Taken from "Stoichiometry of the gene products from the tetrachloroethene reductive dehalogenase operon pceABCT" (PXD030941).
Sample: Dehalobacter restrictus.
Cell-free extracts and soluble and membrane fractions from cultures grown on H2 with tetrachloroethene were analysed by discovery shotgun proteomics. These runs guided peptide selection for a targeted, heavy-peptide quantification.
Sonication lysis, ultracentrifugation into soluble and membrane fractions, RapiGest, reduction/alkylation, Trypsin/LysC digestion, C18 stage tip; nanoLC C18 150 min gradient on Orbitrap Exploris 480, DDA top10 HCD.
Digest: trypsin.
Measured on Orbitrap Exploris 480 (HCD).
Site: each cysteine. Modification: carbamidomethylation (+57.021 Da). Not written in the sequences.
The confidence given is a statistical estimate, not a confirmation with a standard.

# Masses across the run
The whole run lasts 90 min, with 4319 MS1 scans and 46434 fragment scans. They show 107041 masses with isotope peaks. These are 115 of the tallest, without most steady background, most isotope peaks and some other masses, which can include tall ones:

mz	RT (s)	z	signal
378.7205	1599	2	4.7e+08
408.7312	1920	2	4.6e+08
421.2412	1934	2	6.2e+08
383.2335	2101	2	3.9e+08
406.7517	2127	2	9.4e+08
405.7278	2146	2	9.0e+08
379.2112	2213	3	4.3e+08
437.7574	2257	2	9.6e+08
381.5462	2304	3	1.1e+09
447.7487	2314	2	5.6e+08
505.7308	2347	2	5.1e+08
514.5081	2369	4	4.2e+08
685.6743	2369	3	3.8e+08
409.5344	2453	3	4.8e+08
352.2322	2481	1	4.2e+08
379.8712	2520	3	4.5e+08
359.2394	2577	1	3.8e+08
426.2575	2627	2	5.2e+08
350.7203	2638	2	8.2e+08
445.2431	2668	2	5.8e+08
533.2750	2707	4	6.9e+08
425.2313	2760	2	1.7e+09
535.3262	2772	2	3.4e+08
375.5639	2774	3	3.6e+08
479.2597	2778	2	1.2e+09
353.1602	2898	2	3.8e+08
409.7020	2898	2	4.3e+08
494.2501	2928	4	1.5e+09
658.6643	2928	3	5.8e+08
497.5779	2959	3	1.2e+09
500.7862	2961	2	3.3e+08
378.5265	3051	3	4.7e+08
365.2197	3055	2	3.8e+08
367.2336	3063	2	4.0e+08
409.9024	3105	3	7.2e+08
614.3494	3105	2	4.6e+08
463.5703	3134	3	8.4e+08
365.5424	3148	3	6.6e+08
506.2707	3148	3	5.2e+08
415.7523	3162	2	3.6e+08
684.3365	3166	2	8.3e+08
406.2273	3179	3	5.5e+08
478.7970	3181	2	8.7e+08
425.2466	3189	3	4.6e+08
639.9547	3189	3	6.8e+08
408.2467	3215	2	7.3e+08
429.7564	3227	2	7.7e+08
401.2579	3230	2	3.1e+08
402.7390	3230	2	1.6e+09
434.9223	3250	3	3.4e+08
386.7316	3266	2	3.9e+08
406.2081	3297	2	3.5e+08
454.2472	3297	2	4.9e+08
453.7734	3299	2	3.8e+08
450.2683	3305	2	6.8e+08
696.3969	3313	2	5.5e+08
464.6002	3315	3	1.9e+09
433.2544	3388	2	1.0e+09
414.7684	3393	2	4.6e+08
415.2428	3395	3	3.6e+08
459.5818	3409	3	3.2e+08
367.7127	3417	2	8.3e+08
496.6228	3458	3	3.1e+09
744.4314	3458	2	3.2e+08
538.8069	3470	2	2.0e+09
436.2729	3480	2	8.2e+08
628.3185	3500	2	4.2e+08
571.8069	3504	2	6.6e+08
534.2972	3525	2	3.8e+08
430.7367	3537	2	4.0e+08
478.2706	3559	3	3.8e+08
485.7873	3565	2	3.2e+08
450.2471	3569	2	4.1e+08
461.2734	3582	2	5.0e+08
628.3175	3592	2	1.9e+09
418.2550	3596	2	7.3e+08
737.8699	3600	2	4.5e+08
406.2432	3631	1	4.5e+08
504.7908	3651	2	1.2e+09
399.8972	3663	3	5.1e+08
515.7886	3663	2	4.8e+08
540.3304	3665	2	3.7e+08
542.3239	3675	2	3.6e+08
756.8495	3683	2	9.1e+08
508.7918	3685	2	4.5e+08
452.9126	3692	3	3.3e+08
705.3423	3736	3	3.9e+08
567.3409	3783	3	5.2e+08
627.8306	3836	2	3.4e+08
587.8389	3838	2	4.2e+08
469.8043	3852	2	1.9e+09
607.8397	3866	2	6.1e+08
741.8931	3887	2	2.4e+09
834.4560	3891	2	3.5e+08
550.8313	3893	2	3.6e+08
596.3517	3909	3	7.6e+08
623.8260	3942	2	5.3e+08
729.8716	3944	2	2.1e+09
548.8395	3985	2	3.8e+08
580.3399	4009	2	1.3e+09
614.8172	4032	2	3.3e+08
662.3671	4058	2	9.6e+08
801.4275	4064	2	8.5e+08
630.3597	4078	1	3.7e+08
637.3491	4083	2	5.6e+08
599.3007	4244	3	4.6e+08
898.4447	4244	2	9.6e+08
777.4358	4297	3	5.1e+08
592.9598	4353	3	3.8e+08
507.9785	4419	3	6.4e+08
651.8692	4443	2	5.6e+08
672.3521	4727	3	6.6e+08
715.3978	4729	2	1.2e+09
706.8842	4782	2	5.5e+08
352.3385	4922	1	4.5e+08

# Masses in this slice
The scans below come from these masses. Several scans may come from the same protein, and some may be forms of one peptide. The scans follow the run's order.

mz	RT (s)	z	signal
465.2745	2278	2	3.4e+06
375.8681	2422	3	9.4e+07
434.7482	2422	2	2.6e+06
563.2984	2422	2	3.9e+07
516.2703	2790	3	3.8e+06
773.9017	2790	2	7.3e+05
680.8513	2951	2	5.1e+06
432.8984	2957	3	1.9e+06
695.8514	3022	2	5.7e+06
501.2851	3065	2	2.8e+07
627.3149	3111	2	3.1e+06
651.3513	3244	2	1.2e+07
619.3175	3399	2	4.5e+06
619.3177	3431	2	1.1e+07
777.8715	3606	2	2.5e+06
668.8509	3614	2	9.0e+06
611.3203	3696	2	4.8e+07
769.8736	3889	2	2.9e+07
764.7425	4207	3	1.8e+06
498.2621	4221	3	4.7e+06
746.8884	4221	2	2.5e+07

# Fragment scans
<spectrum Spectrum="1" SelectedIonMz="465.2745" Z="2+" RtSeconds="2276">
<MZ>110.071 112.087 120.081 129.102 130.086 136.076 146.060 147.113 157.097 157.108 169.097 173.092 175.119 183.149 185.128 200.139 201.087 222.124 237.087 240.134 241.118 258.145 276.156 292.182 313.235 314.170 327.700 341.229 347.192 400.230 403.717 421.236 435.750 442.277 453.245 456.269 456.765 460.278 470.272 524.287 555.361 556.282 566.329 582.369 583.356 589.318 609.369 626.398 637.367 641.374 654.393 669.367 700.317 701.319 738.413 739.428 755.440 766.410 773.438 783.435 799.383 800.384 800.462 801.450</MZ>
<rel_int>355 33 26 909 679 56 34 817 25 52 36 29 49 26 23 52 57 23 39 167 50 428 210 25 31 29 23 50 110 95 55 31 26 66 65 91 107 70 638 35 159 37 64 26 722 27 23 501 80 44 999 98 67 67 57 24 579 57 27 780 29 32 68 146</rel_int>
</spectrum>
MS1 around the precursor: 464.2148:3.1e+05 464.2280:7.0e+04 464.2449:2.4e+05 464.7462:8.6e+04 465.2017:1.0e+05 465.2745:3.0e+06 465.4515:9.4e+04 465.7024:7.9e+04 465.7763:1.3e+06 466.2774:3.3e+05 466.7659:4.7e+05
Top hit: RAIELAEK
Confidence: very high, 99%
Not ruled out: none in contention
Source protein: 4-hydroxy-3-methylbut-2-enyl diphosphate reductase (ispH, A0A857DK34)
Fragment ions: immonium R-NH3 at 112.087, y1-H2O+ at 129.102, y1-NH3+ at 130.086, y1+ at 147.113, AE-CO internal at 173.092, AI internal at 185.128, AE internal at 201.087, y2-H2O+ at 258.145, y2+ at 276.156, b5++ at 292.182, a3+ at 313.235, AIE internal at 314.170, b6++ at 327.700, b3+ at 341.229, y3+ at 347.192, a4+ at 442.277, b4-NH3+ at 453.245, precursor-H2O++ at 456.269, precursor-NH3++ at 456.765, y4+ at 460.278, b4+ at 470.272, a5+ at 555.361, b5-NH3+ at 566.329, b5+ at 583.356, y5+ at 589.318, a6+ at 626.398, b6-NH3+ at 637.367, b6+ at 654.393, a7+ at 755.440, b7-NH3+ at 766.410, y7+ at 773.438, b7+ at 783.435

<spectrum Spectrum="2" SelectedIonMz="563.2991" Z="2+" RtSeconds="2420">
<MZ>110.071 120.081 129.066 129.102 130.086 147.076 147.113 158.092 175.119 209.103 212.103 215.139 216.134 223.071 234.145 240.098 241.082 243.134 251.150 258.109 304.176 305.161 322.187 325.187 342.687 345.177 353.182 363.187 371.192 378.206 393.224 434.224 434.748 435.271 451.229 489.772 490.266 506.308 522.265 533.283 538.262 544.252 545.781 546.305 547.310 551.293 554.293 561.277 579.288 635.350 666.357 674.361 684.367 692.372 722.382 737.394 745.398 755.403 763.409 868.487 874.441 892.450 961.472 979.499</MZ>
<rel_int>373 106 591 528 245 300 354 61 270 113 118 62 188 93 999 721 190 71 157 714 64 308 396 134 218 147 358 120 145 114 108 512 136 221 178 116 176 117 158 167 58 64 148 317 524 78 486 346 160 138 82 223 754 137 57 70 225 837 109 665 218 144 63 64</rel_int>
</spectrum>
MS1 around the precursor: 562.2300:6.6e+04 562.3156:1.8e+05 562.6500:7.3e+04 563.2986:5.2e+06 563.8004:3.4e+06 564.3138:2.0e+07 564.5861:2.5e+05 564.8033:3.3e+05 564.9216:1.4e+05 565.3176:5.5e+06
Top hit: EQLAHLAESK
Confidence: very high, 99%
Not ruled out: none in contention
Source protein: 4-hydroxy-3-methylbut-2-enyl diphosphate reductase (ispH, A0A857DK34)
Fragment ions: immonium H at 110.071, y1-H2O+ at 129.102, y1-NH3+ at 130.086, y1+ at 147.113, AH internal at 209.103, y2-H2O+ at 216.134, y2+ at 234.145, b2-H2O+ at 240.098, b2-NH3+ at 241.082, HL internal at 251.150, b2+ at 258.109, LAH internal at 322.187, y6++ at 342.687, y3-H2O+ at 345.177, b3-H2O+ at 353.182, y3+ at 363.187, b3+ at 371.192, y7++ at 378.206, AHLA internal at 393.224, y4+ at 434.224, y8++ at 434.748, LAHL internal at 435.271, HLAE internal at 451.229, y9-H2O++ at 489.772, y9-NH3++ at 490.266, y5+ at 547.310, a5+ at 551.293, precursor-H2O++ at 554.293, b5-H2O+ at 561.277, b5+ at 579.288, y6-H2O+ at 666.357, b6-H2O+ at 674.361, y6+ at 684.367, b6+ at 692.372, y7-H2O+ at 737.394, b7-H2O+ at 745.398, y7+ at 755.403, b7+ at 763.409, y8+ at 868.487, b8-H2O+ at 874.441, b8+ at 892.450, b9-H2O+ at 961.472

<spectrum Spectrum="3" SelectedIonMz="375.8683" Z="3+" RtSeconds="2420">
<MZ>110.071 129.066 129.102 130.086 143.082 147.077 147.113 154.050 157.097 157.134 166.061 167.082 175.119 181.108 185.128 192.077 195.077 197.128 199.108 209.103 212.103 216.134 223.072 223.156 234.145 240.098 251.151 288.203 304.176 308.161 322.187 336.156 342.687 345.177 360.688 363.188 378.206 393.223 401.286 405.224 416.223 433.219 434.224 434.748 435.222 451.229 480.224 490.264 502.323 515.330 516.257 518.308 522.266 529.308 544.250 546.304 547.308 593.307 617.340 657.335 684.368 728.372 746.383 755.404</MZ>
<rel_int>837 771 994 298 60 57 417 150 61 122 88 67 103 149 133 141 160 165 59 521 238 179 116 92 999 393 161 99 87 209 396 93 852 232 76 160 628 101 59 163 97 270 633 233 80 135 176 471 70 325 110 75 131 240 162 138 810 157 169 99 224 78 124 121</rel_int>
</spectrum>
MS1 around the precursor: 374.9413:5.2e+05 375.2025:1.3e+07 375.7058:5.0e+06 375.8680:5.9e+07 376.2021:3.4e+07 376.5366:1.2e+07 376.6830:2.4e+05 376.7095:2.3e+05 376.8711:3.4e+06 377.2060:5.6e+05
Same neutral mass as scan 2, at another charge and at about the same time. Recurring here: that scan's y3+, y4+, y5+, y6+, y6++, y7+, y7++ and y8++.
Top hit: EQLAHLAESK
Confidence: very high, 99%
Not ruled out: none in contention
Source protein: 4-hydroxy-3-methylbut-2-enyl diphosphate reductase (ispH, A0A857DK34)
Fragment ions: immonium H at 110.071, y1-H2O+ at 129.102, y1-NH3+ at 130.086, y1+ at 147.113, LA-CO internal at 157.134, LA internal at 185.128, y4-NH3++ at 209.103, y2-H2O+ at 216.134, HL-CO internal at 223.156, y2+ at 234.145, b2-H2O+ at 240.098, HL internal at 251.151, LAH internal at 322.187, y6++ at 342.687, y3-H2O+ at 345.177, y3+ at 363.188, y7++ at 378.206, AHLA internal at 393.223, y4+ at 434.224, y8++ at 434.748, HLAE internal at 451.229, y9-NH3++ at 490.264, y5+ at 547.308, y6+ at 684.368, b7-NH3+ at 746.383, y7+ at 755.404

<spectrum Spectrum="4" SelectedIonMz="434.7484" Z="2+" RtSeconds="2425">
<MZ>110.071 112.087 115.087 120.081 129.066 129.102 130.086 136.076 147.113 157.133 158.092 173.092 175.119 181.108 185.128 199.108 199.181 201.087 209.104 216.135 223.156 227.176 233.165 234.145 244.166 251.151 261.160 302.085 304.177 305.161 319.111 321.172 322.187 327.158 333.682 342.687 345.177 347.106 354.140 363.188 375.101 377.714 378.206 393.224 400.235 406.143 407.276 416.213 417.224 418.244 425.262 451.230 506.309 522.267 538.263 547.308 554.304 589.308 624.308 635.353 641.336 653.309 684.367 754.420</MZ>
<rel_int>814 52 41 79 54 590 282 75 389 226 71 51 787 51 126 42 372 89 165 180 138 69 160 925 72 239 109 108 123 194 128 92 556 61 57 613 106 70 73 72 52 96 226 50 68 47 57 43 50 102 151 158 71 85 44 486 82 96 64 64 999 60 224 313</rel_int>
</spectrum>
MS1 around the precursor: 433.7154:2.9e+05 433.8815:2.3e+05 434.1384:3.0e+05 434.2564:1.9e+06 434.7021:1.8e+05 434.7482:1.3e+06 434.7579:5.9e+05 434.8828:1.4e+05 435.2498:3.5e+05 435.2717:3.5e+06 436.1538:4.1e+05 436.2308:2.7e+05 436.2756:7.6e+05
Relative to scan 3, this peptide measures about 257.10 Da lighter. The two peak together, so the shorter may have broken off the longer in the ion source. The peaks in common include scan 3's y1+, y2+, y3+, y5+, y6+, y6++ and y7++.
Top hit: LAHLAESK
Confidence: very high, 99%
Not ruled out: none in contention
Source protein: 4-hydroxy-3-methylbut-2-enyl diphosphate reductase (ispH, A0A857DK34)
Fragment ions: immonium H at 110.071, y1-H2O+ at 129.102, y1-NH3+ at 130.086, y1+ at 147.113, a2+ at 157.133, AE-CO internal at 173.092, b2+ at 185.128, AE internal at 201.087, y4-NH3++ at 209.104, y2-H2O+ at 216.135, HL-CO internal at 223.156, y2+ at 234.145, HL internal at 251.151, b3-H2O+ at 304.177, b3+ at 322.187, y6-H2O++ at 333.682, y6++ at 342.687, y3-H2O+ at 345.177, y3+ at 363.188, y7++ at 378.206, AHLA internal at 393.224, y4-H2O+ at 416.213, HLAE internal at 451.230, b5+ at 506.309, y5+ at 547.308, b6+ at 635.353, y6+ at 684.367

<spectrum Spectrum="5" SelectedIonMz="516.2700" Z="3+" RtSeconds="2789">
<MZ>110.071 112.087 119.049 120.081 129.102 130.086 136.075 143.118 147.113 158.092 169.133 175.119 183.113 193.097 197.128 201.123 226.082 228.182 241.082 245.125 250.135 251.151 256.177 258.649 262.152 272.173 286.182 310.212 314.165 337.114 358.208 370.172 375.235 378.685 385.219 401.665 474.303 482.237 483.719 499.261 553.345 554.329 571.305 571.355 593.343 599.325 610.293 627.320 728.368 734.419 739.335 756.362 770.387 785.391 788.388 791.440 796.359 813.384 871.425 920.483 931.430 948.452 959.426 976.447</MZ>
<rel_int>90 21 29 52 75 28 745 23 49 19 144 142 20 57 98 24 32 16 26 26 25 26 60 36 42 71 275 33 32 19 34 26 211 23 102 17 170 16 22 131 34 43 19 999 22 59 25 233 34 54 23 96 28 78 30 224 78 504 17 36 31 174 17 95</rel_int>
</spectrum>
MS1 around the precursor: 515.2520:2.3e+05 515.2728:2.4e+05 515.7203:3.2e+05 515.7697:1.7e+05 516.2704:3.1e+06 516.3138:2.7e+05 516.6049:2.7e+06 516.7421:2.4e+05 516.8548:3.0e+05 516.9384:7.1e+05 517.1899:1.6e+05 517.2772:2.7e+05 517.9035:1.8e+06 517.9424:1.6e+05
Top hit: RVENQEGYPVLSR
Confidence: very high, 99%
Not ruled out: none in contention
Source protein: 4-hydroxy-3-methylbut-2-enyl diphosphate reductase (ispH, A0A857DK34)
Fragment ions: immonium R-NH3 at 112.087, b2-NH3++ at 120.081, immonium Y at 136.075, y1-NH3+ at 158.092, PV-CO internal at 169.133, y1+ at 175.119, LS-H2O internal at 183.113, PV internal at 197.128, LS internal at 201.123, a2+ at 228.182, y2-NH3+ at 245.125, b4++ at 250.135, b2+ at 256.177, y2+ at 262.152, y5++ at 286.182, PVL internal at 310.212, b5++ at 314.165, y3-NH3+ at 358.208, b6-NH3++ at 370.172, y3+ at 375.235, b6++ at 378.685, b3+ at 385.219, y4+ at 474.303, b4-NH3+ at 482.237, b4+ at 499.261, y5-H2O+ at 553.345, y5-NH3+ at 554.329, y5+ at 571.355, a5+ at 599.325, b5-NH3+ at 610.293, b5+ at 627.320, a6+ at 728.368, y6+ at 734.419, b6-NH3+ at 739.335, b6+ at 756.362, a7+ at 785.391, y7+ at 791.440, b7-NH3+ at 796.359, b7+ at 813.384, y8+ at 920.483, a8+ at 948.452, b8-NH3+ at 959.426, b8+ at 976.447

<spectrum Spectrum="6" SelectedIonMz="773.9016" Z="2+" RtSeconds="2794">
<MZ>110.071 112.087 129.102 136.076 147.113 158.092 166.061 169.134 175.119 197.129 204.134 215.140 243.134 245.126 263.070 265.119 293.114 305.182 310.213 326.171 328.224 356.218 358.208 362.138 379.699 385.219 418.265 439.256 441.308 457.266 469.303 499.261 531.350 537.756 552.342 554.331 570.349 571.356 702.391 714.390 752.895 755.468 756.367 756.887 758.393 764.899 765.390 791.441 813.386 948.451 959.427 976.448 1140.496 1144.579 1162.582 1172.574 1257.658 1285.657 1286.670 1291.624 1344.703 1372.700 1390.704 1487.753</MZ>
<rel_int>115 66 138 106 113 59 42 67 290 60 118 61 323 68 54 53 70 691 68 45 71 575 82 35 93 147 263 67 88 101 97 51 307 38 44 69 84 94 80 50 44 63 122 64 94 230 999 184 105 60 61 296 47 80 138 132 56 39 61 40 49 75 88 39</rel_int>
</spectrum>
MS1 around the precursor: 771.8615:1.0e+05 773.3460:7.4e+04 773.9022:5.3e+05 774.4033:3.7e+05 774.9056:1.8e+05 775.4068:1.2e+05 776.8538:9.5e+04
Same neutral mass as scan 5, in a different charge state and at about the same time. The peaks in common include scan 5's b3+, b4+, b6+, b7+, b8+, y1+, y5+ and y7+.
Top hit: RVENQEGYPVLSR
Confidence: very high, 99%
Not ruled out: none in contention
Source protein: 4-hydroxy-3-methylbut-2-enyl diphosphate reductase (ispH, A0A857DK34)
Fragment ions: immonium R-NH3 at 112.087, immonium Y at 136.076, y1-NH3+ at 158.092, PV-CO internal at 169.134, y1+ at 175.119, PV internal at 197.129, y2-NH3+ at 245.126, PVL internal at 310.213, y3-NH3+ at 358.208, b3+ at 385.219, b4+ at 499.261, y5-NH3+ at 554.331, y5+ at 571.356, b6+ at 756.367, precursor-H2O++ at 764.899, precursor-NH3++ at 765.390, y7+ at 791.441, b7+ at 813.386, a8+ at 948.451, b8-NH3+ at 959.427, b8+ at 976.448, y10-H2O+ at 1144.579, y10+ at 1162.582, b10+ at 1172.574, a11+ at 1257.658, b11+ at 1285.657, b11+ M+1 at 1286.670, y11+ at 1291.624, b12+ at 1372.700, y12+ at 1390.704

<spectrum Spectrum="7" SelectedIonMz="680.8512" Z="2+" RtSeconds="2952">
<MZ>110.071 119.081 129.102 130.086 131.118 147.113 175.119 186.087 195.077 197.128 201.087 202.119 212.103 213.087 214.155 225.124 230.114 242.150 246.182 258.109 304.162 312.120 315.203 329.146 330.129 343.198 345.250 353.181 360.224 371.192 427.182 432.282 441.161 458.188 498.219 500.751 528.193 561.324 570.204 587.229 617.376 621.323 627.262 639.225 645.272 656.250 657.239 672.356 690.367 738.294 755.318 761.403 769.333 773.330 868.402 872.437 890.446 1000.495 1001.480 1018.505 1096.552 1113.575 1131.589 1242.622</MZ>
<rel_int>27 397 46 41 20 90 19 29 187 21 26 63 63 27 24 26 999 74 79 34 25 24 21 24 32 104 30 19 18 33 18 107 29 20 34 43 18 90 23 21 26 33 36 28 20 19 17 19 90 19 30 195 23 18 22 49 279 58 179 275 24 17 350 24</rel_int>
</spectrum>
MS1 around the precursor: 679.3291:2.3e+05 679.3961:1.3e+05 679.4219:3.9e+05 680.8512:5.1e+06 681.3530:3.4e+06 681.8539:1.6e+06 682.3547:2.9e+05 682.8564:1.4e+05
Top hit: TQIQEAEESVVK
Confidence: very high, 99%
Not ruled out: none in contention
Source protein: 4-hydroxy-3-methylbut-2-enyl diphosphate reductase (ispH, A0A857DK34)
Fragment ions: y1-H2O+ at 129.102, y1-NH3+ at 130.086, y1+ at 147.113, EA internal at 201.087, a2+ at 202.119, b2-H2O+ at 212.103, b2-NH3+ at 213.087, QI-CO internal at 214.155, b2+ at 230.114, QI internal at 242.150, y2+ at 246.182, QE internal at 258.109, EAE-H2O internal at 312.120, a3+ at 315.203, QEA internal at 329.146, EAE internal at 330.129, b3+ at 343.198, y3+ at 345.250, IQE-H2O internal at 353.181, IQE internal at 371.192, y4+ at 432.282, QEAE internal at 458.188, y9-H2O++ at 500.751, y5+ at 561.324, y11-H2O++ at 621.323, y6-H2O+ at 672.356, y6+ at 690.367, y7+ at 761.403, y8-H2O+ at 872.437, y8+ at 890.446, y9-H2O+ at 1000.495, y9-NH3+ at 1001.480, y9+ at 1018.505, y10-H2O+ at 1113.575, y10+ at 1131.589, y11-NH3+ at 1242.622

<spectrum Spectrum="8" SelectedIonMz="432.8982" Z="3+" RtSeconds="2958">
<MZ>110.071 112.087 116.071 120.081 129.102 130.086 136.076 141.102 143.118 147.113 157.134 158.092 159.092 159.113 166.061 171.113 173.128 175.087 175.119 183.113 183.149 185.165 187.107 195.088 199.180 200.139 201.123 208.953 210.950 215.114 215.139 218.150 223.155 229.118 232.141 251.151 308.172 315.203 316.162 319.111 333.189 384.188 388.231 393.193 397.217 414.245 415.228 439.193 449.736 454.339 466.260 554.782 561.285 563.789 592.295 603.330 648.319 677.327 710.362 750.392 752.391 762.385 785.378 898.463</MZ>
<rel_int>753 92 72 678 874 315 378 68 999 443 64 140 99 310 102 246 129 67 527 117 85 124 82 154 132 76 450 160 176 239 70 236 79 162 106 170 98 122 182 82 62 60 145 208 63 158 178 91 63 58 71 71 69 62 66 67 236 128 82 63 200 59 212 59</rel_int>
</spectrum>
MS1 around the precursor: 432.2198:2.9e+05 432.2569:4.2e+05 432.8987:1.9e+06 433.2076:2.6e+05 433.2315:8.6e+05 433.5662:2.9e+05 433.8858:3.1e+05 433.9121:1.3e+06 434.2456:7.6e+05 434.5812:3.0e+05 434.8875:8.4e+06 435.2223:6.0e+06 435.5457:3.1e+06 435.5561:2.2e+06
Top hit: GLEVIHSVDEAK
Confidence: very high, 99%
Not ruled out: none in contention
Source protein: 4-hydroxy-3-methylbut-2-enyl diphosphate reductase (ispH, A0A857DK34)
Fragment ions: immonium H at 110.071, y1-H2O+ at 129.102, y1-NH3+ at 130.086, a2+ at 143.118, y1+ at 147.113, b2+ at 171.113, y2-H2O+ at 200.139, y2-NH3+ at 201.123, y2+ at 218.150, y7-H2O++ at 384.188, y7++ at 393.193, HSVD internal at 439.193, y8++ at 449.736, y10-H2O++ at 554.782, y5+ at 561.285, y10++ at 563.789, y6+ at 648.319, y7+ at 785.378, y8+ at 898.463

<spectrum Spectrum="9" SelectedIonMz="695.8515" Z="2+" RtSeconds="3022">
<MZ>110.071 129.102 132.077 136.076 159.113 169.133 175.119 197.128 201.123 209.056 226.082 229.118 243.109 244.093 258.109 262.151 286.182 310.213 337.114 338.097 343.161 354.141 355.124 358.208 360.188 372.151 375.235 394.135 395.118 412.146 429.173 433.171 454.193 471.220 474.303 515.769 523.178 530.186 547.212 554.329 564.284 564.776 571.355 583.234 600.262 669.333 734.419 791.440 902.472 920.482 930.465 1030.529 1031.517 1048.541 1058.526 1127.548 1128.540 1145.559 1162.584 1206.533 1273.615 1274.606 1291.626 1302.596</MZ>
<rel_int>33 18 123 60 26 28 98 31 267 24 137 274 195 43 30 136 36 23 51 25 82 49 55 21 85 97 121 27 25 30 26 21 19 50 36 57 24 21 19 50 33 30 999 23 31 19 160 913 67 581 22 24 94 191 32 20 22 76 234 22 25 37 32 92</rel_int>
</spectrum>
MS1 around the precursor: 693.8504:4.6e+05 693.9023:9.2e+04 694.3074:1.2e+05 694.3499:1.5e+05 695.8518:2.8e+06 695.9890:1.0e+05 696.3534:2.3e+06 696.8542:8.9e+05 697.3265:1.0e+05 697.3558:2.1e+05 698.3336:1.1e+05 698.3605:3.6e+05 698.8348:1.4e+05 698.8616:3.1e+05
Relative to scan 5, the neutral mass is about 156.10 Da lighter. Shared peaks include scan 5's y1+, y2+, y3+, y4+, y5+, y6+, y7+ and y8+. Moved by the same mass: that scan's b3+ to 229.118 (b2+ here), b4+ to 343.161 (b3+ here), b5+ to 471.220 (b4+ here), b6+ to 600.262 (b5+ here).
Top hit: VENQEGYPVLSR
Confidence: very high, 99%
Not ruled out: none in contention
Source protein: 4-hydroxy-3-methylbut-2-enyl diphosphate reductase (ispH, A0A857DK34)
Fragment ions: immonium Y at 136.076, PV-CO internal at 169.133, y1+ at 175.119, PV internal at 197.128, a2+ at 201.123, EN-H2O internal at 226.082, b2+ at 229.118, NQ internal at 243.109, EN internal at 244.093, QE internal at 258.109, y2+ at 262.151, PVL internal at 310.213, b3+ at 343.161, ENQ-H2O internal at 354.141, y3-NH3+ at 358.208, ENQ internal at 372.151, y3+ at 375.235, NQEG internal at 429.173, b4-NH3+ at 454.193, b4+ at 471.220, y4+ at 474.303, y9-H2O++ at 515.769, y5-NH3+ at 554.329, y5+ at 571.355, b5-NH3+ at 583.234, b5+ at 600.262, y6+ at 734.419, y7+ at 791.440, y8-H2O+ at 902.472, y8+ at 920.482, y9-H2O+ at 1030.529, y9-NH3+ at 1031.517, y9+ at 1048.541, y10-NH3+ at 1145.559, y10+ at 1162.584, y11-H2O+ at 1273.615, y11-NH3+ at 1274.606, y11+ at 1291.626

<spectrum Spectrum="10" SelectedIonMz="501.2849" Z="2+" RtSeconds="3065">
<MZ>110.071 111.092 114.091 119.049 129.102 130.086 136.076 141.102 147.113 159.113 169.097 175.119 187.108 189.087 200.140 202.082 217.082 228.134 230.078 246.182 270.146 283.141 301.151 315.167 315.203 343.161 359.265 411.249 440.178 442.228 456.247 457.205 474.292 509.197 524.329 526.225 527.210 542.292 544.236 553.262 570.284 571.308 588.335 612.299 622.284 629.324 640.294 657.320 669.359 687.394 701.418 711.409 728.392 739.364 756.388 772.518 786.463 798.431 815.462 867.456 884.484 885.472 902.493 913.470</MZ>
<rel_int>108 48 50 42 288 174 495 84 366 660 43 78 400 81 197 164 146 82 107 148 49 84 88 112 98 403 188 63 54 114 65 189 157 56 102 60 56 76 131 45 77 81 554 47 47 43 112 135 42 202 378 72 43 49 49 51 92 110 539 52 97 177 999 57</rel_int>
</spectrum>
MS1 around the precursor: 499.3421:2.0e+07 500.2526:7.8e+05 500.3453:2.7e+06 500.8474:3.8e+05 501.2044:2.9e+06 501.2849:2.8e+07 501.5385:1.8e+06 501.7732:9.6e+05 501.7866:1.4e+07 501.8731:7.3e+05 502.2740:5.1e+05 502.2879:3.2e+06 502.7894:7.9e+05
Top hit: VSNINDLVK
Confidence: very high, 99%
Not ruled out: none in contention
Source protein: 4-hydroxy-3-methylbut-2-enyl diphosphate reductase (ispH, A0A857DK34)
Fragment ions: y1-H2O+ at 129.102, y1-NH3+ at 130.086, y1+ at 147.113, a2+ at 159.113, b2-H2O+ at 169.097, b2+ at 187.108, NI-CO internal at 200.140, SN internal at 202.082, NI internal at 228.134, ND internal at 230.078, y2+ at 246.182, b3-H2O+ at 283.141, b3+ at 301.151, SNI internal at 315.167, IND internal at 343.161, y3+ at 359.265, NDLV internal at 442.228, INDL internal at 456.247, NIND internal at 457.205, y4+ at 474.292, y5-NH3+ at 571.308, y5+ at 588.335, y6+ at 701.418, a7+ at 728.392, b7-NH3+ at 739.364, b7+ at 756.388, y7-NH3+ at 798.431, y7+ at 815.462, y8-H2O+ at 884.484, y8-NH3+ at 885.472, y8+ at 902.493

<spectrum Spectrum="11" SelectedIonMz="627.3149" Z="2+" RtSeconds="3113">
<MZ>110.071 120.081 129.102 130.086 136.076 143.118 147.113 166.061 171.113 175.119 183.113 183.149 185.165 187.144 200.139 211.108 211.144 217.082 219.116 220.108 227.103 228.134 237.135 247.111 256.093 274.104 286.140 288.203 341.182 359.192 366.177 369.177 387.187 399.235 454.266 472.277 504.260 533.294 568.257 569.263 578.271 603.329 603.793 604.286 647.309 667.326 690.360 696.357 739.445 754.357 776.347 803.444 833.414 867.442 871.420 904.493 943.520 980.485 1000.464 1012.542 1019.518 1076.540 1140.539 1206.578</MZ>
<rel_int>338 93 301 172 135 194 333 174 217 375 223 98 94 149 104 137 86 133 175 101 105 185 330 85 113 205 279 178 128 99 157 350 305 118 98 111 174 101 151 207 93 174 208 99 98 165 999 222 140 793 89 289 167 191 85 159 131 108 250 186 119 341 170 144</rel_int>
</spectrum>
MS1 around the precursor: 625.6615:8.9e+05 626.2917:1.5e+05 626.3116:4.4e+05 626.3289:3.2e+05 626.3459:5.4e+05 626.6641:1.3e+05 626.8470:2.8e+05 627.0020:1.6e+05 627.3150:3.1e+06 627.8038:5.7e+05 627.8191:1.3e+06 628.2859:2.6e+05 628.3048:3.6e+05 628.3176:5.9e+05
Top hit: IGDTISVM(+15.99)VM(+15.99)R
Confidence: very high, 99%
Not ruled out: none in contention
Source protein: 4-hydroxy-3-methylbut-2-enyl diphosphate reductase (ispH, A0A857DK34)
Fragment ions: a2+ at 143.118, b2+ at 171.113, y1+ at 175.119, GDT-H2O internal at 256.093, GDT internal at 274.104, b3+ at 286.140, a4+ at 359.192, b4-H2O+ at 369.177, b4+ at 387.187, y4-CH4SO+ at 504.260, y4+ at 568.257, y5-CH4SO+ at 603.329, y5+ at 667.326, y6-CH4SO+ at 690.360, y6+ at 754.357, y7-CH4SO+ at 803.444, b8+ at 833.414, y7+ at 867.442, y8-CH4SO+ at 904.493, y9-CH4SO+ at 1019.518, y10-CH4SO+ at 1076.540, y10+ at 1140.539

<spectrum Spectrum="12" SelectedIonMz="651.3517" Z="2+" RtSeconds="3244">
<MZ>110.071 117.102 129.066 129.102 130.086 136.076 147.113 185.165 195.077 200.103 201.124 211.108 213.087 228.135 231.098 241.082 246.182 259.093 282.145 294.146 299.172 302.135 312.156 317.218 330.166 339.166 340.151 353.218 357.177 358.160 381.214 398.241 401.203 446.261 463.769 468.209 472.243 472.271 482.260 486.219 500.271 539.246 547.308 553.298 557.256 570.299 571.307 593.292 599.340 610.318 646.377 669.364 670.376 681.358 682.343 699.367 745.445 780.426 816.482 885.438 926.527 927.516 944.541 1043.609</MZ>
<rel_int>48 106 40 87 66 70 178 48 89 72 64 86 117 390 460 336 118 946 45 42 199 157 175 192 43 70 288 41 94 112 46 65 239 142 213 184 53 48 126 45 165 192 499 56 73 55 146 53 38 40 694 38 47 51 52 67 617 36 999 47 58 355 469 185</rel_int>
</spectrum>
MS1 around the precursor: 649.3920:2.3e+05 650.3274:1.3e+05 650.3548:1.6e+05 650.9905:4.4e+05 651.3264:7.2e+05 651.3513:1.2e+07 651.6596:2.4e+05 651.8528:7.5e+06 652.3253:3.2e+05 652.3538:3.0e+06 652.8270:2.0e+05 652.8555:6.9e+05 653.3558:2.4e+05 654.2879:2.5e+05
Top hit: EEVQAVVTEAVK
Confidence: very high, 99%
Not ruled out: none in contention
Source protein: 4-hydroxy-3-methylbut-2-enyl diphosphate reductase (ispH, A0A857DK34)
Fragment ions: y1-H2O+ at 129.102, y1-NH3+ at 130.086, y1+ at 147.113, QA internal at 200.103, VT internal at 201.124, VQ internal at 228.135, a2+ at 231.098, b2-H2O+ at 241.082, y2+ at 246.182, b2+ at 259.093, VQA internal at 299.172, TEA internal at 302.135, y3+ at 317.218, a3+ at 330.166, EVQ-H2O internal at 339.166, b3-H2O+ at 340.151, EVQ internal at 357.177, b3+ at 358.160, VQAV internal at 398.241, VTEA internal at 401.203, y4+ at 446.261, y9-H2O++ at 463.769, b4-H2O+ at 468.209, b4+ at 486.219, b5-H2O+ at 539.246, y5+ at 547.308, b5+ at 557.256, y6+ at 646.377, y7+ at 745.445, y8+ at 816.482, y9-H2O+ at 926.527, y9-NH3+ at 927.516, y9+ at 944.541, y10+ at 1043.609

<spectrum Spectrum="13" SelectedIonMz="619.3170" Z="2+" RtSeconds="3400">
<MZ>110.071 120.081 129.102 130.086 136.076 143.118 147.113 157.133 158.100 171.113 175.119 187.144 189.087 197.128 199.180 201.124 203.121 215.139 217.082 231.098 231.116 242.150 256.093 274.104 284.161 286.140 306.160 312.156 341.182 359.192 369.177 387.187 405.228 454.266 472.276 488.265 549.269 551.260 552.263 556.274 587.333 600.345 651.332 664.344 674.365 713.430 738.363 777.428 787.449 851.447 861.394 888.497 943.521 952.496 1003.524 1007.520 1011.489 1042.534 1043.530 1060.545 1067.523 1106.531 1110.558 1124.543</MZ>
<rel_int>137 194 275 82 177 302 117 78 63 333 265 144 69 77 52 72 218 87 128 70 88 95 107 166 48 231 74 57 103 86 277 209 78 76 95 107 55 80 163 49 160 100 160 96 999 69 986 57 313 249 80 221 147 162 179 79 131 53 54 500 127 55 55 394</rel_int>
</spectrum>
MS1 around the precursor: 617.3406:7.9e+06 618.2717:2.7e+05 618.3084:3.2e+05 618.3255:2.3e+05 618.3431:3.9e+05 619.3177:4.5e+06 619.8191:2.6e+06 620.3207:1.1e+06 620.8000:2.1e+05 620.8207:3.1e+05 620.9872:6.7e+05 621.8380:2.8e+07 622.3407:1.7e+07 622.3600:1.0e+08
Against scan 11, the neutral mass is about 16.00 Da lighter. The peaks in common include scan 11's b2+, b3+, b4+ and y1+. Moved by the same mass: that scan's y4+ to 552.263, y5+ to 651.332, y6+ to 738.363, y7+ to 851.447, y10+ to 1124.543.
Top hit: IGDTISVM(+15.99)VMR
Confidence: very high, 98%
Not ruled out: none in contention
Source protein: 4-hydroxy-3-methylbut-2-enyl diphosphate reductase (ispH, A0A857DK34)
Fragment ions: a2+ at 143.118, b2+ at 171.113, y1+ at 175.119, GDT-H2O internal at 256.093, GDT internal at 274.104, b3+ at 286.140, y2+ at 306.160, a4+ at 359.192, b4-H2O+ at 369.177, b4+ at 387.187, y3+ at 405.228, y4-CH4SO+ at 488.265, y4+ at 552.263, y5-CH4SO+ at 587.333, y5+ at 651.332, y6-CH4SO+ at 674.365, y6+ at 738.363, y7-CH4SO+ at 787.449, y7+ at 851.447, y8-CH4SO+ at 888.497, y8+ at 952.496, y9-CH4SO+ at 1003.524, y10-CH4SO+ at 1060.545, y9+ at 1067.523, y10-H2O+ at 1106.531, y10+ at 1124.543

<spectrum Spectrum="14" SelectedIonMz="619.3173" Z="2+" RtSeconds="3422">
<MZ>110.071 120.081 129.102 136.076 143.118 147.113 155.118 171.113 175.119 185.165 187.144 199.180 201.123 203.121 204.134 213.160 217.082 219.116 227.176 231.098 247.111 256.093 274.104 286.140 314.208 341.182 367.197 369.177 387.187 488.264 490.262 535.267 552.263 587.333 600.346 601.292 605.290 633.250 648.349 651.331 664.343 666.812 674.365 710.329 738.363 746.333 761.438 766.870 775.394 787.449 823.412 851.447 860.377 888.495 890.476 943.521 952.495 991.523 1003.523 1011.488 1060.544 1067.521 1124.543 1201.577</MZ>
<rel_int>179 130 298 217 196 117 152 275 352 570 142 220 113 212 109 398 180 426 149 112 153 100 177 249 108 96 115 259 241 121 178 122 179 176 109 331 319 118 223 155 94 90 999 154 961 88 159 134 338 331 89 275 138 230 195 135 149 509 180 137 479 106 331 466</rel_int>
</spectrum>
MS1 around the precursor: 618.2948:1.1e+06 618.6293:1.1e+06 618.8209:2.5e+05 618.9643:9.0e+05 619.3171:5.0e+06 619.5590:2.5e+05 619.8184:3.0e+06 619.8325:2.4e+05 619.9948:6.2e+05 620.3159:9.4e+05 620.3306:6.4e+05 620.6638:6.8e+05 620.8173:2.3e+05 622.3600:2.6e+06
Same precursor as scan 13 and at about the same time. The peaks in common include scan 13's y1+, y4+, y5+, y6+, y7+, y8+, y9+ and y10+.
Top hit: IGDTISVM(+15.99)VMR
Confidence: low, 50%
Not ruled out: IGDTISVMVM(+15.99)R - low, 50%
Positional isomers that this scan does not fully resolve.
Source protein: 4-hydroxy-3-methylbut-2-enyl diphosphate reductase (ispH, A0A857DK34)
Fragment ions (first sequence): a2+ at 143.118, b2+ at 171.113, y1+ at 175.119, GDT-H2O internal at 256.093, GDT internal at 274.104, b3+ at 286.140, b4-H2O+ at 369.177, b4+ at 387.187, y4-CH4SO+ at 488.264, y4+ at 552.263, y5-CH4SO+ at 587.333, y5+ at 651.331, y6-CH4SO+ at 674.365, y6+ at 738.363, y7-CH4SO+ at 787.449, y7+ at 851.447, y8-CH4SO+ at 888.495, y8+ at 952.495, y9-CH4SO+ at 1003.523, y10-CH4SO+ at 1060.544, y9+ at 1067.521, y10+ at 1124.543

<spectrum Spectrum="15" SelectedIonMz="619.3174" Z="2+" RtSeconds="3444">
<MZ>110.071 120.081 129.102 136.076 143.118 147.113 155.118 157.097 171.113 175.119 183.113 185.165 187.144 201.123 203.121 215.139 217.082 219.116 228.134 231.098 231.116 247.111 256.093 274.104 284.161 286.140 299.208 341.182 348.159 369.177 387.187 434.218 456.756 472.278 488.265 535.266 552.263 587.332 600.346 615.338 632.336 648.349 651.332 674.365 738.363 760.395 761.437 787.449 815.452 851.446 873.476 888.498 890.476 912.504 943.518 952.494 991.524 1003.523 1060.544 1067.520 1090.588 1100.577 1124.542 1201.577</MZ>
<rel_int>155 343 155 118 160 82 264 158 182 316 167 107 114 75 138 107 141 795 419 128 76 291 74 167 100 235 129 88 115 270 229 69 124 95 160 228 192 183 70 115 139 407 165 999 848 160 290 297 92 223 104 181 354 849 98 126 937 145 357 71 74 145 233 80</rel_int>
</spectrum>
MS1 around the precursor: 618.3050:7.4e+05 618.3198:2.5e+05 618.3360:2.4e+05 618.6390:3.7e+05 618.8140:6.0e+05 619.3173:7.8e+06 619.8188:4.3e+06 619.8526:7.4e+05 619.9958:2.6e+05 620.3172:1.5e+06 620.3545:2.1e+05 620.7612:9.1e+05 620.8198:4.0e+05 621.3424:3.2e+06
The same precursor as scan 13. A modification may sit on another residue here, which would move the fragments between the two sites. Shared peaks include that scan's y1+, y4+, y5+, y6+, y7+, y8+, y9+ and y10+.
Top hit: IGDTISVMVM(+15.99)R
Confidence: low, 55%
Not ruled out: IGDTISVM(+15.99)VMR - low, 40%
Positional isomers that this scan does not fully resolve.
Source protein: 4-hydroxy-3-methylbut-2-enyl diphosphate reductase (ispH, A0A857DK34)
Fragment ions (first sequence): a2+ at 143.118, b2+ at 171.113, y1+ at 175.119, GDT-H2O internal at 256.093, GDT internal at 274.104, b3+ at 286.140, b4-H2O+ at 369.177, b4+ at 387.187, y4-CH4SO+ at 488.265, y4+ at 552.263, y5-CH4SO+ at 587.332, y5+ at 651.332, y6-CH4SO+ at 674.365, y6+ at 738.363, y7-CH4SO+ at 787.449, y7+ at 851.446, y8-CH4SO+ at 888.498, y8+ at 952.494, y9-CH4SO+ at 1003.523, y10-CH4SO+ at 1060.544, y9+ at 1067.520, y10+ at 1124.542

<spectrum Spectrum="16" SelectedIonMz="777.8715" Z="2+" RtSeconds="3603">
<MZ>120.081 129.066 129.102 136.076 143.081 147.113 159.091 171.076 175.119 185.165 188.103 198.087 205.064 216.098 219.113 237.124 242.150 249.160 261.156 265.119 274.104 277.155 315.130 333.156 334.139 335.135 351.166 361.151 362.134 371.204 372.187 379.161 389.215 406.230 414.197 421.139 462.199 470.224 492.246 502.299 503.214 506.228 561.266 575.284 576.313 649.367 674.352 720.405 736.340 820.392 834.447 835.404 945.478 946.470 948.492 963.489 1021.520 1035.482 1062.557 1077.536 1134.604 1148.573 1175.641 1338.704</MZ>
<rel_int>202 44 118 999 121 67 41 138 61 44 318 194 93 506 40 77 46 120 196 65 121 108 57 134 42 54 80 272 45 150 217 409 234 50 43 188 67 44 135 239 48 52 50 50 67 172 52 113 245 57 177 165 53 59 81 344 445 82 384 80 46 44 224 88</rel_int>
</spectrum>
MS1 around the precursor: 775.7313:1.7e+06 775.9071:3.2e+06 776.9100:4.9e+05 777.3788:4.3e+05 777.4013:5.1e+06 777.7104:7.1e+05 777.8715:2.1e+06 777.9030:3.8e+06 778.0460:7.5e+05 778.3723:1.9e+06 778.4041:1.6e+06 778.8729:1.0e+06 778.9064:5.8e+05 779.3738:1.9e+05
Top hit: SEGM(+15.99)IPFEELSATK
Confidence: high, 90%
Not ruled out: none in contention
Source protein: 4-hydroxy-3-methylbut-2-enyl diphosphate reductase (ispH, A0A857DK34)
Fragment ions: immonium F at 120.081, y1-H2O+ at 129.102, y1+ at 147.113, b3+ at 274.104, y4+ at 406.230, b4+ at 421.139, b5-CH4SO+ at 470.224, y9+ at 1021.520, y10+ at 1134.604
Apparently also in the isolation window: NTYLVENAFIQNK (2+, m/z 777.40): b2+ at 216.098, y2+ at 261.156, b3+ at 379.161, y3+ at 389.215, b4+ at 492.246, y4+ at 502.299, y5+ at 649.367, y6+ at 720.405, y7+ at 834.447, y8+ at 963.489, y9+ at 1062.557, y10+ at 1175.641, y11+ at 1338.704

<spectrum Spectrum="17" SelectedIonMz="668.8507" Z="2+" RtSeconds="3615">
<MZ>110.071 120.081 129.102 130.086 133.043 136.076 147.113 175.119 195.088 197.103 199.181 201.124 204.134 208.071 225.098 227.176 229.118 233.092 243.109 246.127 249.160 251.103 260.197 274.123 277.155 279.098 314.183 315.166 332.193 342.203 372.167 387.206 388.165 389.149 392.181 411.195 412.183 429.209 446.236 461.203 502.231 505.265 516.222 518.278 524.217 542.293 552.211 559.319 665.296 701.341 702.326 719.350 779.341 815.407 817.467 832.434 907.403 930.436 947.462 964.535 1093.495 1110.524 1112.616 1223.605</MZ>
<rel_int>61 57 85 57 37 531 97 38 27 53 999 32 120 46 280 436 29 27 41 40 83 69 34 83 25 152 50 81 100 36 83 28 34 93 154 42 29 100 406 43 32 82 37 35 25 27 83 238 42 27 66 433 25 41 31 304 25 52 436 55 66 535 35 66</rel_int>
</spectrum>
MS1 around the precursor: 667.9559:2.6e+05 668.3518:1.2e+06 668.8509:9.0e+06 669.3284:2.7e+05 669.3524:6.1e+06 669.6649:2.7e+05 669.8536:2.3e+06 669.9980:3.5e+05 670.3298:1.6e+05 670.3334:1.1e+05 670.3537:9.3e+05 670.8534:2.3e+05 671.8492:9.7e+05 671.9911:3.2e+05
Top hit: SHFFTVVEELK isolated at M+1
Confidence: very high, 99%
Not ruled out: none in contention
Source protein: 4-hydroxy-3-methylbut-2-enyl diphosphate reductase (ispH, A0A857DK34)
Fragment ions: immonium H at 110.071, immonium F at 120.081, y1-H2O+ at 129.102, y1-NH3+ at 130.086, y1+ at 147.113, a2+ at 197.103, b2+ at 225.098, y2+ at 260.197, b3+ at 372.167, y4+ at 518.278, b6-H2O+ at 701.341, b6+ at 719.350, y7+ at 817.467, b8+ at 947.462, y8+ at 964.535

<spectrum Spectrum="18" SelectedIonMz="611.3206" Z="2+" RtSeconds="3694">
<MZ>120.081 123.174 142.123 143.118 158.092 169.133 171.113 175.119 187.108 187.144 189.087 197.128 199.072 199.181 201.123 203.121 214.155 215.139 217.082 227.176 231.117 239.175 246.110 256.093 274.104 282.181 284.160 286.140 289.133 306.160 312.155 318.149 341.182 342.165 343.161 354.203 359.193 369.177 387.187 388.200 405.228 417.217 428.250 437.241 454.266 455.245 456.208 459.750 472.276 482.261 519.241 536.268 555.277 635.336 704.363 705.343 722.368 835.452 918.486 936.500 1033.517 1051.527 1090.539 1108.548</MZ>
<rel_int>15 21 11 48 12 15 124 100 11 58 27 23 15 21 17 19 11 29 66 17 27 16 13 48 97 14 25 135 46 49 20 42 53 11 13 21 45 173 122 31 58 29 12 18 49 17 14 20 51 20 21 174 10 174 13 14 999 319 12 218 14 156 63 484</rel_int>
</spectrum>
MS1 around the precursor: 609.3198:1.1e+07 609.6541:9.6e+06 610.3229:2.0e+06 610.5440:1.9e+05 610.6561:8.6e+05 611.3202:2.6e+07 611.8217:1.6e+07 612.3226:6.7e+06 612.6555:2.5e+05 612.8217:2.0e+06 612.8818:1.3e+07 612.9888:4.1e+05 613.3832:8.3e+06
Against scan 13, the neutral mass is about 15.99 Da lighter. Shared peaks include that scan's b2+, b3+, b4+, y1+, y2+ and y3+. Moved by the same mass: scan 13's y4+ to 536.268, y5+ to 635.336, y6+ to 722.368, y7+ to 835.452, y8+ to 936.500.
Top hit: IGDTISVMVMR
Confidence: very high, 99%
Not ruled out: none in contention
Source protein: 4-hydroxy-3-methylbut-2-enyl diphosphate reductase (ispH, A0A857DK34)
Fragment ions: a2+ at 143.118, y1-NH3+ at 158.092, b2+ at 171.113, y1+ at 175.119, SV internal at 187.108, TI-CO internal at 187.144, DT-CO internal at 189.087, TI-H2O internal at 197.128, DT-H2O internal at 199.072, IS internal at 201.123, VM-CO internal at 203.121, TI internal at 215.139, DT internal at 217.082, VM internal at 231.117, GDT-H2O internal at 256.093, GDT internal at 274.104, b3+ at 286.140, y2-NH3+ at 289.133, y2+ at 306.160, SVM internal at 318.149, a4+ at 359.193, b4-H2O+ at 369.177, b4+ at 387.187, y3-NH3+ at 388.200, y3+ at 405.228, SVMV internal at 417.217, y8-H2O++ at 459.750, b5-H2O+ at 482.261, y4-NH3+ at 519.241, y4+ at 536.268, y5+ at 635.336, y6-H2O+ at 704.363, y6-NH3+ at 705.343, y6+ at 722.368, y7+ at 835.452, y8-H2O+ at 918.486, y8+ at 936.500, y9-H2O+ at 1033.517, y9+ at 1051.527, y10-H2O+ at 1090.539, y10+ at 1108.548

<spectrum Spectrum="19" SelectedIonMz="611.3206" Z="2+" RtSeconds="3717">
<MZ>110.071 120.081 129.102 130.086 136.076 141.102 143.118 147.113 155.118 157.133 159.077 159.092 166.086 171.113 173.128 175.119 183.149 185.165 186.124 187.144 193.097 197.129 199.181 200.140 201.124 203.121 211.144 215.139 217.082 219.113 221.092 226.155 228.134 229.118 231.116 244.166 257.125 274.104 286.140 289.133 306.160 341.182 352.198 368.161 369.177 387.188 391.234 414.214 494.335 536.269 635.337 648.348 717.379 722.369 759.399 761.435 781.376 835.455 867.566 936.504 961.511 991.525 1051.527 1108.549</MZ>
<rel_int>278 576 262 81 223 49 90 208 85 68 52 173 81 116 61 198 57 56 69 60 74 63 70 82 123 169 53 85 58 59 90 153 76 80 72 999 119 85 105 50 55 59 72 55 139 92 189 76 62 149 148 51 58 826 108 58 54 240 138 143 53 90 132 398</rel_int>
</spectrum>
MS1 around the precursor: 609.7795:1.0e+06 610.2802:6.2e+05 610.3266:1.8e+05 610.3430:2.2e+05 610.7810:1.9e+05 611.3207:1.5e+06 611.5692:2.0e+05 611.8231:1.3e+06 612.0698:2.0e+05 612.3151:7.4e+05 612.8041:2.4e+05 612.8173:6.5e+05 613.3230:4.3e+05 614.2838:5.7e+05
Same precursor as scan 18 and at about the same time. Shared peaks include that scan's y2+, y4+, y5+, y6+, y7+, y8+, y9+ and y10+.
Top hit: IGDTISVMVMR
Confidence: very high, 99%
Not ruled out: none in contention
Source protein: 4-hydroxy-3-methylbut-2-enyl diphosphate reductase (ispH, A0A857DK34)
Fragment ions: a2+ at 143.118, b2+ at 171.113, y1+ at 175.119, GDT internal at 274.104, b3+ at 286.140, y2-NH3+ at 289.133, y2+ at 306.160, b4-H2O+ at 369.177, b4+ at 387.188, y4+ at 536.269, y5+ at 635.337, y6+ at 722.369, y7+ at 835.455, y8+ at 936.504, y9+ at 1051.527, y10+ at 1108.549

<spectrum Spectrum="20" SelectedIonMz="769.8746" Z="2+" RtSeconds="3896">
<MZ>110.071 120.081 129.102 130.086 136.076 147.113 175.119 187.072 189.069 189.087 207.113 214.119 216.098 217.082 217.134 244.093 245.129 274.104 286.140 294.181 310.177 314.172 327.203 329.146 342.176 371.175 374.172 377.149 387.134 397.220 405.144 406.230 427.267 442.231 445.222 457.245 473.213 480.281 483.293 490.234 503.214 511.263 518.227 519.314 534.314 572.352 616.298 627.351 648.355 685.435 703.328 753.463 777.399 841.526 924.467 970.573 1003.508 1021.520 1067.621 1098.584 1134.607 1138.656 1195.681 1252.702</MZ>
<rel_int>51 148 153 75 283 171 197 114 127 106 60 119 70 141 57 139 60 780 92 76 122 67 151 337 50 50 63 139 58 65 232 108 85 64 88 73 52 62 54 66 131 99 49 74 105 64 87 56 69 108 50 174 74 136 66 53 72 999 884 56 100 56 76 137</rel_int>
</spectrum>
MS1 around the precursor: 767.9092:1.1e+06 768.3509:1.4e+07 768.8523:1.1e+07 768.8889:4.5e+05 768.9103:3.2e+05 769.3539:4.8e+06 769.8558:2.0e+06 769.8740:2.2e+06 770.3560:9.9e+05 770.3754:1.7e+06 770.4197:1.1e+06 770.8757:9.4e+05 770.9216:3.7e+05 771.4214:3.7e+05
Relative to scan 16, the neutral mass is about 15.99 Da lighter. The peaks in common include scan 16's b3+, y1+, y4+, y9+ and y10+. Shifted by that mass: that scan's b4+ to 405.144.
Top hit: SEGMIPFEELSATK
Confidence: very high, 99%
Not ruled out: none in contention
Source protein: 4-hydroxy-3-methylbut-2-enyl diphosphate reductase (ispH, A0A857DK34)
Fragment ions: immonium F at 120.081, y1-H2O+ at 129.102, y1-NH3+ at 130.086, y1+ at 147.113, a2+ at 189.087, b2+ at 217.082, b3+ at 274.104, PFE internal at 374.172, a4+ at 377.149, b4-H2O+ at 387.134, b4+ at 405.144, y4+ at 406.230, a5+ at 490.234, PFEE internal at 503.214, y9++ at 511.263, b5+ at 518.227, y5+ at 519.314, PFEEL internal at 616.298, y6+ at 648.355, PFEELS internal at 703.328, y7+ at 777.399, y8+ at 924.467, y9-H2O+ at 1003.508, y9+ at 1021.520, y10+ at 1134.607

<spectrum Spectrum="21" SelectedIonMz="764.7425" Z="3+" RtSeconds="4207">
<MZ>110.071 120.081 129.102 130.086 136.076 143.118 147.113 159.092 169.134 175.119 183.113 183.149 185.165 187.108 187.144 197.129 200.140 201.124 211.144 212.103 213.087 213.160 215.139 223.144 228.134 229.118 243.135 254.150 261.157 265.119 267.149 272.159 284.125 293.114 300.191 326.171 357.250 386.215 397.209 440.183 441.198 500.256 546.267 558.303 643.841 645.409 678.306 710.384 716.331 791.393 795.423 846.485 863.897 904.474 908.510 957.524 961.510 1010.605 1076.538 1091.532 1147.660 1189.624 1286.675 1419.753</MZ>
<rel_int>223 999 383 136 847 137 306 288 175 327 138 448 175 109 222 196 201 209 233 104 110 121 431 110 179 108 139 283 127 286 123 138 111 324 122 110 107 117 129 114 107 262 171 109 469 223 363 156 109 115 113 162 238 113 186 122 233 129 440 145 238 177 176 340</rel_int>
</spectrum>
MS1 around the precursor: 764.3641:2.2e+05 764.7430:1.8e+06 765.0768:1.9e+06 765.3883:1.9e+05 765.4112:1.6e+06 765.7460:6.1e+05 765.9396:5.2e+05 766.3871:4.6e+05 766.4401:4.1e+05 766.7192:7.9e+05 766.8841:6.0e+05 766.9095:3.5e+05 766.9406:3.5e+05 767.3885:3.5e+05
Top hit: ITGLTAGASTPDWIIEEVYKK
Confidence: high, 90%
Not ruled out: none in contention
Source protein: 4-hydroxy-3-methylbut-2-enyl diphosphate reductase (ispH, A0A857DK34)
Fragment ions: y1-H2O+ at 129.102, y1-NH3+ at 130.086, immonium Y at 136.076, y1+ at 147.113, immonium W at 159.092, a2+ at 187.144, b2-H2O+ at 197.129, b2+ at 215.139, b3-H2O+ at 254.150, b3+ at 272.159, y11++ at 710.384, y6+ at 795.423, y7+ at 908.510, y11+ at 1419.753

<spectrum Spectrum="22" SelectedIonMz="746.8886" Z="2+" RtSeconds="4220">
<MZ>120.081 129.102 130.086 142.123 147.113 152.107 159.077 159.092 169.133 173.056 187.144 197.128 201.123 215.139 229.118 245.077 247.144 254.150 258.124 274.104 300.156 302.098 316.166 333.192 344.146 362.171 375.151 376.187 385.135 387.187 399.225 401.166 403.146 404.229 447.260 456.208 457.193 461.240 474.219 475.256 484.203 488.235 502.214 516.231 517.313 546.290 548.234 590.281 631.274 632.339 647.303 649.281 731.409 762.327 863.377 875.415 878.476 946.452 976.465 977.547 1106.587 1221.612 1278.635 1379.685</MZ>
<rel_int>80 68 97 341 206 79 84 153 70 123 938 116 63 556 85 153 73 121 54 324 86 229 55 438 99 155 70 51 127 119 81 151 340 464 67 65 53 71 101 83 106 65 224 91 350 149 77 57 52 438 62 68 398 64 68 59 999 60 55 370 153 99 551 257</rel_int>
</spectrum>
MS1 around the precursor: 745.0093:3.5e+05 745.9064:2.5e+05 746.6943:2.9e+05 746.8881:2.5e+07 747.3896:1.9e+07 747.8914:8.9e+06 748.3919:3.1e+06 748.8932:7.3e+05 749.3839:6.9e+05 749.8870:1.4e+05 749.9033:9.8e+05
Top hit: ITGDEVFVDIAWK
Confidence: very high, 99%
Not ruled out: none in contention
Source protein: 4-hydroxy-3-methylbut-2-enyl diphosphate reductase (ispH, A0A857DK34)
Fragment ions: immonium F at 120.081, y1-H2O+ at 129.102, y1-NH3+ at 130.086, y1+ at 147.113, TG internal at 159.077, immonium W at 159.092, GD internal at 173.056, a2+ at 187.144, b2-H2O+ at 197.128, EV-CO internal at 201.123, b2+ at 215.139, EV internal at 229.118, DE internal at 245.077, VF internal at 247.144, b3-H2O+ at 254.150, AW internal at 258.124, TGD internal at 274.104, DIA internal at 300.156, GDE internal at 302.098, y2-NH3+ at 316.166, y2+ at 333.192, DEV internal at 344.146, FVD internal at 362.171, EVF internal at 376.187, b4+ at 387.187, VDIA internal at 399.225, GDEV internal at 401.166, TGDE internal at 403.146, y3+ at 404.229, VFVD internal at 461.240, EVFV internal at 475.256, a5+ at 488.235, b5+ at 516.231, y4+ at 517.313, y5+ at 632.339, y6+ at 731.409, y7+ at 878.476, b9+ at 976.465, y8+ at 977.547, y9+ at 1106.587, y10+ at 1221.612, y11+ at 1278.635, y12+ at 1379.685

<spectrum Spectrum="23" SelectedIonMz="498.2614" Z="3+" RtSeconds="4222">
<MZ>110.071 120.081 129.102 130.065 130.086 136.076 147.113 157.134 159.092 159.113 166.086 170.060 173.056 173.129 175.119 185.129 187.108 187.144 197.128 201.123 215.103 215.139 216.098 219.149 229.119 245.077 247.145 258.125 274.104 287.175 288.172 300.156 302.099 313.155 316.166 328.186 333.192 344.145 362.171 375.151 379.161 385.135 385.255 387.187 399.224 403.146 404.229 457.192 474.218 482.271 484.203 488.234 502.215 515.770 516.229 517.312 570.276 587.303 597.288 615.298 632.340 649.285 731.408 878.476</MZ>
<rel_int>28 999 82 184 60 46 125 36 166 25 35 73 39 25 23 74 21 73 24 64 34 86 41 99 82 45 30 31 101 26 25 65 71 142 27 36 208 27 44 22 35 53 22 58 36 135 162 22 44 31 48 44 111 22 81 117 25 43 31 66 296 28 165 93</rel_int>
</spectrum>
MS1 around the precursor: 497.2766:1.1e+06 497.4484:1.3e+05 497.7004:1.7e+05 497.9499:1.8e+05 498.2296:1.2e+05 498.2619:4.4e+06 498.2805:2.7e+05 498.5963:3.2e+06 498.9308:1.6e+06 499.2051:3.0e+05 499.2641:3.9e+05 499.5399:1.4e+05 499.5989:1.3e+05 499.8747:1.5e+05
Same neutral mass as scan 22, at another charge and at about the same time. Recurring here: that scan's b5+, y1+, y2+, y3+, y4+, y5+, y6+ and y7+.
Top hit: ITGDEVFVDIAWK
Confidence: very high, 99%
Not ruled out: none in contention
Source protein: 4-hydroxy-3-methylbut-2-enyl diphosphate reductase (ispH, A0A857DK34)
Fragment ions: immonium F at 120.081, y1-H2O+ at 129.102, y1-NH3+ at 130.086, y1+ at 147.113, IA-CO internal at 157.134, immonium W at 159.092, GD internal at 173.056, IA internal at 185.129, VD-CO internal at 187.108, a2+ at 187.144, b2-H2O+ at 197.128, EV-CO internal at 201.123, VD internal at 215.103, b2+ at 215.139, VF-CO internal at 219.149, EV internal at 229.119, DE internal at 245.077, VF internal at 247.145, AW internal at 258.125, TGD internal at 274.104, DIA internal at 300.156, GDE internal at 302.099, y2-NH3+ at 316.166, VDI internal at 328.186, y2+ at 333.192, DEV internal at 344.145, FVD internal at 362.171, b4+ at 387.187, VDIA internal at 399.224, TGDE internal at 403.146, y3+ at 404.229, a5+ at 488.234, b5+ at 516.229, y4+ at 517.312, a6+ at 587.303, b6-H2O+ at 597.288, b6+ at 615.298, y5+ at 632.340, y6+ at 731.408, y7+ at 878.476

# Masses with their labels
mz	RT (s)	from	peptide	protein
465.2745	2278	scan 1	RAIELAEK	ispH
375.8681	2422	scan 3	EQLAHLAESK	ispH
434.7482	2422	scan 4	LAHLAESK	ispH
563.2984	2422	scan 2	EQLAHLAESK	ispH
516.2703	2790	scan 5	RVENQEGYPVLSR	ispH
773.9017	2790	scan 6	RVENQEGYPVLSR	ispH
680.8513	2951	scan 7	TQIQEAEESVVK	ispH
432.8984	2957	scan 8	GLEVIHSVDEAK	ispH
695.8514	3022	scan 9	VENQEGYPVLSR	ispH
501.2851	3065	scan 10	VSNINDLVK	ispH
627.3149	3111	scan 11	IGDTISVM(+15.99)VM(+15.99)R	ispH
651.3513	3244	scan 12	EEVQAVVTEAVK	ispH
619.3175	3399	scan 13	IGDTISVM(+15.99)VMR	ispH
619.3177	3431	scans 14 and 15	IGDTISVMVM(+15.99)R (site uncertain)	ispH
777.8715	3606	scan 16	SEGM(+15.99)IPFEELSATK	ispH
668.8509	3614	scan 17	SHFFTVVEELK isolated at M+1	ispH
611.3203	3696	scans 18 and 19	IGDTISVMVMR	ispH
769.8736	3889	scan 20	SEGMIPFEELSATK	ispH
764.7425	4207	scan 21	ITGLTAGASTPDWIIEEVYKK	ispH
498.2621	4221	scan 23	ITGDEVFVDIAWK	ispH
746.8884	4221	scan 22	ITGDEVFVDIAWK	ispH

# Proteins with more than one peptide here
- Scans 1, 2, 3, 4, 5, 6, 7, 8, 9, 10, 11, 12, 13, 14, 15, 16, 17, 18, 19, 20, 21, 22 and 23: 14 peptides of 4-hydroxy-3-methylbut-2-enyl diphosphate reductase (ispH, A0A857DK34). These scans cover residues 17-24, 51-62, 164-174, 250-270, 278-289, 321-379 and 389-410 of its 681 residues.